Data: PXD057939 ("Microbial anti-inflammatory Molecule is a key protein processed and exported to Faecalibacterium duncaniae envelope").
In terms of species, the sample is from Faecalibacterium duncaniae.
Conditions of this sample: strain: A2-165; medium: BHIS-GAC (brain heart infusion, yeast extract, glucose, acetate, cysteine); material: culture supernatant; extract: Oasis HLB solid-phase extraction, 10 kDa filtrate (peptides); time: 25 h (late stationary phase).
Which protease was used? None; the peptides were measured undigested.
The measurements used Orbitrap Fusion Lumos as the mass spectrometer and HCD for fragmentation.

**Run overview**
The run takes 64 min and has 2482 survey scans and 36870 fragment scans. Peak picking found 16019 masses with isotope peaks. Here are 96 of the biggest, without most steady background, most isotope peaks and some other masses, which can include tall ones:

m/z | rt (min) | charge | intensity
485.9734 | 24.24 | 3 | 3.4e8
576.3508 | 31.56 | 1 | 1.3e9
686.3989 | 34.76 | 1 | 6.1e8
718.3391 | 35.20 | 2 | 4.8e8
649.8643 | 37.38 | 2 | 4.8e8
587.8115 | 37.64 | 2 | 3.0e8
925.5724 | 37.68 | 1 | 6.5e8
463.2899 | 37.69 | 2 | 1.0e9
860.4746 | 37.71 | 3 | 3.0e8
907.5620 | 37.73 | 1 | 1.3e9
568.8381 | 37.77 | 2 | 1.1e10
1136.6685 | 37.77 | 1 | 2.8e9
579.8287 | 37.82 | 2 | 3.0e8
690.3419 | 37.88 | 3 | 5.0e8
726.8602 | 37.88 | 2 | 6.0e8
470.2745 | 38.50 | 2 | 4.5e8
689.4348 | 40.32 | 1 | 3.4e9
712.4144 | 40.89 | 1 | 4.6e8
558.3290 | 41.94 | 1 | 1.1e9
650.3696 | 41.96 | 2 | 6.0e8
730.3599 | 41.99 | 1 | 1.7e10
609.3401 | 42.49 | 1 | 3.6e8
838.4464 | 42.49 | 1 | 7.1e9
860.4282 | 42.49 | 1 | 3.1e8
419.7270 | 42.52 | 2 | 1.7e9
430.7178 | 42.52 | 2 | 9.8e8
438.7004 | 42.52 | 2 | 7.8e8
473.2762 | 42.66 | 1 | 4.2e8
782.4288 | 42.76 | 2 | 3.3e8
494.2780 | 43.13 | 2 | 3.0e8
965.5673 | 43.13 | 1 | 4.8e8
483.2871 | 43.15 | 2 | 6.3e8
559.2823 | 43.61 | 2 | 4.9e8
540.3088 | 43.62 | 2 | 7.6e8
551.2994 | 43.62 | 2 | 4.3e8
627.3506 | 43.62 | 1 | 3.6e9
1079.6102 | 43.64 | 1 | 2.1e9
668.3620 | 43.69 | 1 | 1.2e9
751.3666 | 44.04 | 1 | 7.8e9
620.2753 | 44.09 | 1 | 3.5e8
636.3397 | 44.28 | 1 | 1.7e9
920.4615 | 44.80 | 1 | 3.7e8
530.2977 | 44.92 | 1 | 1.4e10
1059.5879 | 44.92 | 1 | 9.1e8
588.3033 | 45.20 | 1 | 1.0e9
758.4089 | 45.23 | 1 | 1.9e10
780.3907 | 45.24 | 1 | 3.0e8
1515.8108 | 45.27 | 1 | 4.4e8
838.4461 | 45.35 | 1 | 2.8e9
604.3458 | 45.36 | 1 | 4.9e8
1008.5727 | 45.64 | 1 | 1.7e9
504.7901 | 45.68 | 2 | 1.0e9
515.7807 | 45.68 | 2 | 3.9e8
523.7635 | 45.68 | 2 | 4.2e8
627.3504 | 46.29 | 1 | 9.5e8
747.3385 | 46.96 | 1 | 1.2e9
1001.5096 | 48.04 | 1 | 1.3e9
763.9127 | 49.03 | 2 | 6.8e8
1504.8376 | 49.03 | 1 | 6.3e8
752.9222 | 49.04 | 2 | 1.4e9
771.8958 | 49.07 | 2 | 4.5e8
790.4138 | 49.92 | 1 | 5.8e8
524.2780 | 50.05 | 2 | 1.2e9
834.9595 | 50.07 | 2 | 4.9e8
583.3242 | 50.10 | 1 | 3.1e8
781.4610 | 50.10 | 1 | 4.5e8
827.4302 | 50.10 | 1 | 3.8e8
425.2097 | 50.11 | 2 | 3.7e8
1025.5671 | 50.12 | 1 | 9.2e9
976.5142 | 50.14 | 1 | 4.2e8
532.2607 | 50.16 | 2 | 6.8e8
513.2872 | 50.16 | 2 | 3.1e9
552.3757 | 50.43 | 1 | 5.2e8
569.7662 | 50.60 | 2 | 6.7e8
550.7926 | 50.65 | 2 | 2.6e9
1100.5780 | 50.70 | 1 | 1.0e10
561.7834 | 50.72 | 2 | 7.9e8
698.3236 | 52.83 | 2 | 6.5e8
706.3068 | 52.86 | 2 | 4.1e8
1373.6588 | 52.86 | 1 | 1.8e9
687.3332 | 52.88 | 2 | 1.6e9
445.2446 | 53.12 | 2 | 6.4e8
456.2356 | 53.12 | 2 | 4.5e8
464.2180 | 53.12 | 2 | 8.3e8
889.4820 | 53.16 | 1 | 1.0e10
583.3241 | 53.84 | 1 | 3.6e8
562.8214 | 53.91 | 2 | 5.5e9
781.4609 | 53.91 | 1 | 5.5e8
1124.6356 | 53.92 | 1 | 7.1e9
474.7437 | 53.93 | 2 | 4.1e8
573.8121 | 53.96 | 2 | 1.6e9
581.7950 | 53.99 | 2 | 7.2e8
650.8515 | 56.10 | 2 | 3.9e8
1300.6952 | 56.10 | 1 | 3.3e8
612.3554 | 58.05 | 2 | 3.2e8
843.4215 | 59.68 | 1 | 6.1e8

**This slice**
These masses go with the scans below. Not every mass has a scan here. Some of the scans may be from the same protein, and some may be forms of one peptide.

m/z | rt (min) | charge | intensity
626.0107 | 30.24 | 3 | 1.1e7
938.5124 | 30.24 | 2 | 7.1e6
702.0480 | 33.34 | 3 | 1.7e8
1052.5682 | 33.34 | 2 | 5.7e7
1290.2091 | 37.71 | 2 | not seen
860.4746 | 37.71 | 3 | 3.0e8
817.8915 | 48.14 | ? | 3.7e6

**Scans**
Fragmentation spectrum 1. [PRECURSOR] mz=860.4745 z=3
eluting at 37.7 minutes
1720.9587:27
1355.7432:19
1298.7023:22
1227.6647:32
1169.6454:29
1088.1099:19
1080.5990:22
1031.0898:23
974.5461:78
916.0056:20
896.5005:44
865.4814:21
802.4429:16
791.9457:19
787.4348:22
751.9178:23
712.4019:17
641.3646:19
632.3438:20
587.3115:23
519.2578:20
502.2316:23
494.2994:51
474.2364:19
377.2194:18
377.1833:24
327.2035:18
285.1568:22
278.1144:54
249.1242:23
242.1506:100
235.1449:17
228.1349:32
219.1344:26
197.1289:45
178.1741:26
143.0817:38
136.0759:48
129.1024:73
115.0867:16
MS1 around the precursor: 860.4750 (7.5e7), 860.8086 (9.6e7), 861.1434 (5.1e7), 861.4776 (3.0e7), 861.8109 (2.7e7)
Sequences that fit:
1. AAVYNLGVAPTKNTVKETEVKFTV, probability 90%
Source protein: Microbial anti-inflammatory molecule (FAEPRAA2165_01342, C7H4X2)
Peak annotations: 115.0867 [a2], 136.0759 [imm. Y], 143.0817 [b2], 219.1344 [y2], 228.1349 [int(NL)], 242.1506 [b3], 249.1242 [int(FT)], 278.1144 [int(YN)], 285.1568 [int(NLG)], 327.2035 [int(PTK)], 377.1833 [int(VYN)], 377.2194 [int(KFT)], 494.2994 [y4], 502.2316 [b5-17], 519.2578 [b5], 632.3438 [b6], 641.3646 [int(PTKNTV)], 896.5005 [y16^2], 974.5461 [y18^2], 1031.0898 [y19^2], 1080.5990 [y9], 1088.1099 [y20^2], 1169.6454 [y21^2], 1720.9587 [y15]

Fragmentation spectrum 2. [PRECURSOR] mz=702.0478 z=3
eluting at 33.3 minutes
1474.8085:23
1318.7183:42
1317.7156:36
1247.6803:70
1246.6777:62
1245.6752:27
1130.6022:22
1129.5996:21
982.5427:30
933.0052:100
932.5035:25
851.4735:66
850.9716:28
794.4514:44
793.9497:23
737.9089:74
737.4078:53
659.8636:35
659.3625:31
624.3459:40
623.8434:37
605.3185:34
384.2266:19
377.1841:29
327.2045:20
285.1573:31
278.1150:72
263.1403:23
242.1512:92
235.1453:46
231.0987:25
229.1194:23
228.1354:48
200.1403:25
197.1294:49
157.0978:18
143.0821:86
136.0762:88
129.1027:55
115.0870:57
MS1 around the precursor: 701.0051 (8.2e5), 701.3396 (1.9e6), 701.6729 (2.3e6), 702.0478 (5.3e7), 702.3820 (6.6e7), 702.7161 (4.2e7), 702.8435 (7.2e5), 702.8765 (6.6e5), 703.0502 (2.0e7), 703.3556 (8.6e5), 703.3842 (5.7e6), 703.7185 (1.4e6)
Relative to scan 1, this peptide measures about 475.28 Da lighter. Recurring here: scan 1's b2 and b3. Moved by the same mass: that scan's y9 to 605.3185 (y5 here), y15 to 1245.6752 (y11 here).
Sequences that fit:
1. AAVYNLGVAPTKNTVKETEV, probability 60%
Source protein: Microbial anti-inflammatory molecule (FAEPRAA2165_01342, C7H4X2), if the peptide is right
Peak annotations: 115.0870 [a2], 136.0762 [imm. Y], 143.0821 [b2], 228.1354 [int(GVA)], 229.1194 [y2-18], 242.1512 [b3], 285.1573 [int(NLG)], 327.2045 [int(PTK)], 377.1841 [int(VYN)], 384.2266 [int(NLGV)], 605.3185 [y5], 1130.6022 [y10-18], 1245.6752 [y11]

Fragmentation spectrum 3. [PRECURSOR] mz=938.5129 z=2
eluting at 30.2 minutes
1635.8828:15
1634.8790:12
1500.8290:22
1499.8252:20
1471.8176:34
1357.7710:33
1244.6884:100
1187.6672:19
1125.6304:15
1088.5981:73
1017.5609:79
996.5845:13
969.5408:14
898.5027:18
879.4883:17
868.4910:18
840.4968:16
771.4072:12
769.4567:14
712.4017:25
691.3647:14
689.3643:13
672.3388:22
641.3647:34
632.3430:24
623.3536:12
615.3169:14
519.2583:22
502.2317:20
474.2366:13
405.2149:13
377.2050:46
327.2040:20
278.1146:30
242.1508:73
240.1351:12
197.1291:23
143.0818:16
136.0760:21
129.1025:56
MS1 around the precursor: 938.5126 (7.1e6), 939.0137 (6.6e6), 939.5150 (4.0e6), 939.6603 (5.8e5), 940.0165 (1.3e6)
Against scan 1, this peptide measures about 703.39 Da lighter. Recurring here: scan 1's b2, b3, b5 and b6. Shifted by that mass: scan 1's y9 to 377.2050 (y3 here), y15 to 1017.5609 (y9 here).
Sequences that fit:
1. AAVYNLGVAPTKNTVKET, probability 99%
Source protein: Microbial anti-inflammatory molecule (FAEPRAA2165_01342, C7H4X2)
Peak annotations: 136.0760 [imm. Y], 143.0818 [b2], 242.1508 [b3], 278.1146 [int(YN)], 327.2040 [int(PTK)], 377.2050 [y3], 405.2149 [b4], 502.2317 [b5-17], 519.2583 [b5], 615.3169 [b6-17], 632.3430 [b6], 641.3647 [int(PTKNTV)], 672.3388 [b7-17], 689.3643 [b7], 691.3647 [y6], 771.4072 [b8-17], 1017.5609 [y9], 1088.5981 [y10], 1187.6672 [y11], 1244.6884 [y12], 1357.7710 [y13], 1471.8176 [y14], 1499.8252 [b15], 1500.8290 [b15 iso1], 1634.8790 [y15], 1635.8828 [y15 iso1]

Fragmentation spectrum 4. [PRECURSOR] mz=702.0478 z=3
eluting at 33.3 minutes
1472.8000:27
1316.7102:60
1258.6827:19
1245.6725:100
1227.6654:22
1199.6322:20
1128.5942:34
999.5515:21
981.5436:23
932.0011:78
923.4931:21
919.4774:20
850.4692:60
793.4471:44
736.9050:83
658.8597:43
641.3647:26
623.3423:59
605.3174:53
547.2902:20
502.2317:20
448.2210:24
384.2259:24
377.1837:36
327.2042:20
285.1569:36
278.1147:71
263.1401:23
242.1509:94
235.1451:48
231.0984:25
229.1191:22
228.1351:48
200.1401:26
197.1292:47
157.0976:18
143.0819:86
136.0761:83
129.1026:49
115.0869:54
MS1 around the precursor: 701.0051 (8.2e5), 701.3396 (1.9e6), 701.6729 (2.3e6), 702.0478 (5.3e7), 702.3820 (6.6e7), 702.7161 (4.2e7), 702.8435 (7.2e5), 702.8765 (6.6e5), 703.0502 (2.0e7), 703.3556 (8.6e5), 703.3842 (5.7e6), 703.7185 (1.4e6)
Relative to scan 3, this peptide measures about 228.11 Da heavier. Recurring here: scan 3's b2 and b3. Shifted by that mass: that scan's y3 to 605.3174 (y5 here), y6 to 919.4774 (y8 here), y9 to 1245.6725 (y11 here), y10 to 1316.7102 (y12 here), y12 to 1472.8000 (y14 here).
Sequences that fit:
1. AAVYNLGVAPTKNTVKETEV, probability 90%
Source protein: Microbial anti-inflammatory molecule (FAEPRAA2165_01342, C7H4X2)
Peak annotations: 115.0869 [a2], 129.1026 [int(GV-28)], 136.0761 [imm. Y], 143.0819 [b2], 157.0976 [int(GV)], 200.1401 [int(NL-28)], 228.1351 [int(NL)], 229.1191 [y2-18], 231.0984 [int(ET)], 235.1451 [int(VY-28)], 242.1509 [b3], 263.1401 [int(VY)], 278.1147 [int(YN)], 285.1569 [int(NLG)], 327.2042 [int(PTK)], 377.1837 [int(VYN)], 384.2259 [int(NLGV)], 448.2210 [int(AVYN)], 502.2317 [b5-17], 605.3174 [y5], 623.3423 [y11^2], 641.3647 [int(PTKNTV)], 658.8597 [y12^2], 736.9050 [y14^2], 793.4471 [y15^2], 850.4692 [y16^2], 919.4774 [y8], 923.4931 [y17-17^2], 932.0011 [y17^2], 981.5436 [y18^2], 1227.6654 [y11-18], 1245.6725 [y11], 1316.7102 [y12], 1472.8000 [y14]

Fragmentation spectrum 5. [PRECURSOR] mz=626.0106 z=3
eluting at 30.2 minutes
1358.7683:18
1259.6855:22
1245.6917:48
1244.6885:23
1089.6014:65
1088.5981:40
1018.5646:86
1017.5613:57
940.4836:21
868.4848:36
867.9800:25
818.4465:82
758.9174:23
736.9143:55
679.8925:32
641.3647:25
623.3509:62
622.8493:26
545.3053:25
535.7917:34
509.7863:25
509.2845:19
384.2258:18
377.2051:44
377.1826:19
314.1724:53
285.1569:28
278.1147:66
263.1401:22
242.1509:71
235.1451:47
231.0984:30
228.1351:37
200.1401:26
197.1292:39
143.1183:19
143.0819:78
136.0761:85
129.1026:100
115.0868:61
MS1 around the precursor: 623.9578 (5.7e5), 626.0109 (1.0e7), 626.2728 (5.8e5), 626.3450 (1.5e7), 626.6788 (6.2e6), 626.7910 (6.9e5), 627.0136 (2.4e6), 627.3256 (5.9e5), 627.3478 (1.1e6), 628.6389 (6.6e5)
Same neutral mass as scan 3, at another charge and at about the same time. Recurring here: that scan's b2, b3, y3, y9, y10 and y12.
Sequences that fit:
1. AAVYNLGVAPTKNTVKET, probability 90%
Source protein: Microbial anti-inflammatory molecule (FAEPRAA2165_01342, C7H4X2)
Peak annotations: 115.0868 [a2], 136.0761 [imm. Y], 143.0819 [b2], 228.1351 [int(GVA)], 231.0984 [y2-18], 242.1509 [b3], 285.1569 [int(NLG)], 377.1826 [int(VYN)], 377.2051 [y3], 384.2258 [int(NLGV)], 509.2845 [y9^2], 622.8493 [y12^2], 641.3647 [int(PTKNTV)], 1017.5613 [y9], 1088.5981 [y10], 1244.6885 [y12]

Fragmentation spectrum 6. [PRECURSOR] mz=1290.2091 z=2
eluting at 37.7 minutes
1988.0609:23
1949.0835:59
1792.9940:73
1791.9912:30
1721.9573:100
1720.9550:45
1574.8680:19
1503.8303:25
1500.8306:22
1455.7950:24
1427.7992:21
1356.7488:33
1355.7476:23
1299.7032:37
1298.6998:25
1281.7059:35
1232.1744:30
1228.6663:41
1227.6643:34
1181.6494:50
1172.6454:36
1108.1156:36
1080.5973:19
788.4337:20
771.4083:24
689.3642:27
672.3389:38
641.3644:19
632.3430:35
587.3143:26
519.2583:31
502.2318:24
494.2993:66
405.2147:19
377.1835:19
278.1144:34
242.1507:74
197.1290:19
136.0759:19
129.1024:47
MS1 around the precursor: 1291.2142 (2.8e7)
The same neutral mass as scan 1, at another charge and at about the same time. Shared peaks include scan 1's b3, b5, b6, y4, y9 and y15.
Sequences that fit:
1. AAVYNLGVAPTKNTVKETEVKFTV, probability 90%
Source protein: Microbial anti-inflammatory molecule (FAEPRAA2165_01342, C7H4X2)
Peak annotations: 136.0759 [imm. Y], 242.1507 [b3], 278.1144 [int(YN)], 377.1835 [int(VYN)], 405.2147 [b4], 494.2993 [y4], 502.2318 [b5-17], 519.2583 [b5], 632.3430 [b6], 641.3644 [int(PTKNTV)], 672.3389 [b7-17], 689.3642 [b7], 771.4083 [b8-17], 788.4337 [b8], 1080.5973 [y9], 1172.6454 [b22-17^2], 1281.7059 [p-17^2], 1299.7032 [b13], 1720.9550 [y15], 1791.9912 [y16]

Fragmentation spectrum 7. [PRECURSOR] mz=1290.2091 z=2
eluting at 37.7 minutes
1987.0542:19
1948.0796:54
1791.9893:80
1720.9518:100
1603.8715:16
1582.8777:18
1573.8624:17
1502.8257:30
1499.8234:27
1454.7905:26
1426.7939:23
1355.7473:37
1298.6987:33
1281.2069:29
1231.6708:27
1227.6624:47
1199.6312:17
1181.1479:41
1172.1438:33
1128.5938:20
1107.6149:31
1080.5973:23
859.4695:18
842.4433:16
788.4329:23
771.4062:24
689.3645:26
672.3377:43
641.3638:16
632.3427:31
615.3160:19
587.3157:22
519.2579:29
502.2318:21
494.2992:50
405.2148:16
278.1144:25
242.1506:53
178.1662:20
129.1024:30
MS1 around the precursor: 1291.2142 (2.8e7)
Same precursor as scan 6 and at about the same time. The peaks in common include that scan's b5, b6, b7, b8, y4, y9, y15 and y16.
Sequences that fit:
1. AAVYNLGVAPTKNTVKETEVKFTV, probability 99%
Source protein: Microbial anti-inflammatory molecule (FAEPRAA2165_01342, C7H4X2)
Peak annotations: 242.1506 [b3], 278.1144 [int(YN)], 405.2148 [b4], 494.2992 [y4], 502.2318 [b5-17], 519.2579 [b5], 615.3160 [b6-17], 632.3427 [b6], 641.3638 [int(PTKNTV)], 672.3377 [b7-17], 689.3645 [b7], 771.4062 [b8-17], 788.4329 [b8], 842.4433 [b9-17], 859.4695 [b9], 1080.5973 [y9], 1107.6149 [b21^2], 1172.1438 [b22-18^2], 1181.1479 [b22^2], 1231.6708 [b23^2], 1281.2069 [p-18^2], 1499.8234 [b15], 1720.9518 [y15], 1791.9893 [y16], 1948.0796 [y18], 1987.0542 [b19]

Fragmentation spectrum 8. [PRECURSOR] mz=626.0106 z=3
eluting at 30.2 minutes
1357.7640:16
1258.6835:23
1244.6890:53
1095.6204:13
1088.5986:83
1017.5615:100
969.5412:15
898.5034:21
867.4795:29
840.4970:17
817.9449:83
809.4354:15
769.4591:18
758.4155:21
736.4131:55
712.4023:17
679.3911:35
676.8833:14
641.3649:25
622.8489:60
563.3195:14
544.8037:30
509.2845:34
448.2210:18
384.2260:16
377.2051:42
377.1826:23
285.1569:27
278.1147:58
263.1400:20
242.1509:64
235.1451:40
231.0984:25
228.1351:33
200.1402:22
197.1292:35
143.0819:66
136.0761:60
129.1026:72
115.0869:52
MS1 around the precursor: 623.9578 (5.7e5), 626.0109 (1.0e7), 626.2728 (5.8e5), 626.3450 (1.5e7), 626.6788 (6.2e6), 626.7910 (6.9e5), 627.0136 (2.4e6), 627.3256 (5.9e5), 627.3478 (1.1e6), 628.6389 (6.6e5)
Same precursor as scan 5 and at about the same time. Recurring here: scan 5's b2, b3, y3, y9, y9^2, y10, y12 and y12^2.
Sequences that fit:
1. AAVYNLGVAPTKNTVKET, probability 90%
Source protein: Microbial anti-inflammatory molecule (FAEPRAA2165_01342, C7H4X2)
Peak annotations: 115.0869 [a2], 136.0761 [imm. Y], 143.0819 [b2], 200.1402 [int(NL-28)], 228.1351 [int(NL)], 231.0984 [y2-18], 235.1451 [int(VY-28)], 242.1509 [b3], 263.1400 [int(VY)], 278.1147 [int(YN)], 285.1569 [int(NLG)], 377.1826 [int(VYN)], 377.2051 [y3], 384.2260 [int(NLGV)], 448.2210 [int(AVYN)], 509.2845 [y9^2], 544.8037 [y10^2], 622.8489 [y12^2], 641.3649 [int(PTKNTV)], 679.3911 [y13^2], 736.4131 [y14^2], 809.4354 [y15-17^2], 817.9449 [y15^2], 867.4795 [y16^2], 1017.5615 [y9], 1088.5986 [y10], 1244.6890 [y12], 1357.7640 [y13]

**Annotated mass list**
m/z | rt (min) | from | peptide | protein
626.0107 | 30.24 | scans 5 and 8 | AAVYNLGVAPTKNTVKET | FAEPRAA2165_01342
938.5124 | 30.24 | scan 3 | AAVYNLGVAPTKNTVKET | FAEPRAA2165_01342
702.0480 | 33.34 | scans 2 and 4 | AAVYNLGVAPTKNTVKETEV | FAEPRAA2165_01342
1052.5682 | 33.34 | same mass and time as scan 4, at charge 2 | AAVYNLGVAPTKNTVKETEV | FAEPRAA2165_01342
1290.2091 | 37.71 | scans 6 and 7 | AAVYNLGVAPTKNTVKETEVKFTV | FAEPRAA2165_01342
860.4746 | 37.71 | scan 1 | AAVYNLGVAPTKNTVKETEVKFTV | FAEPRAA2165_01342
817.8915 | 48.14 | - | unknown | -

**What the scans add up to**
- Scans 1, 3, 4, 5, 6, 7 and 8: 3 peptides of Microbial anti-inflammatory molecule (FAEPRAA2165_01342, C7H4X2). These scans cover residues 112-135 of its 135 residues. Scan 2 may belong here too.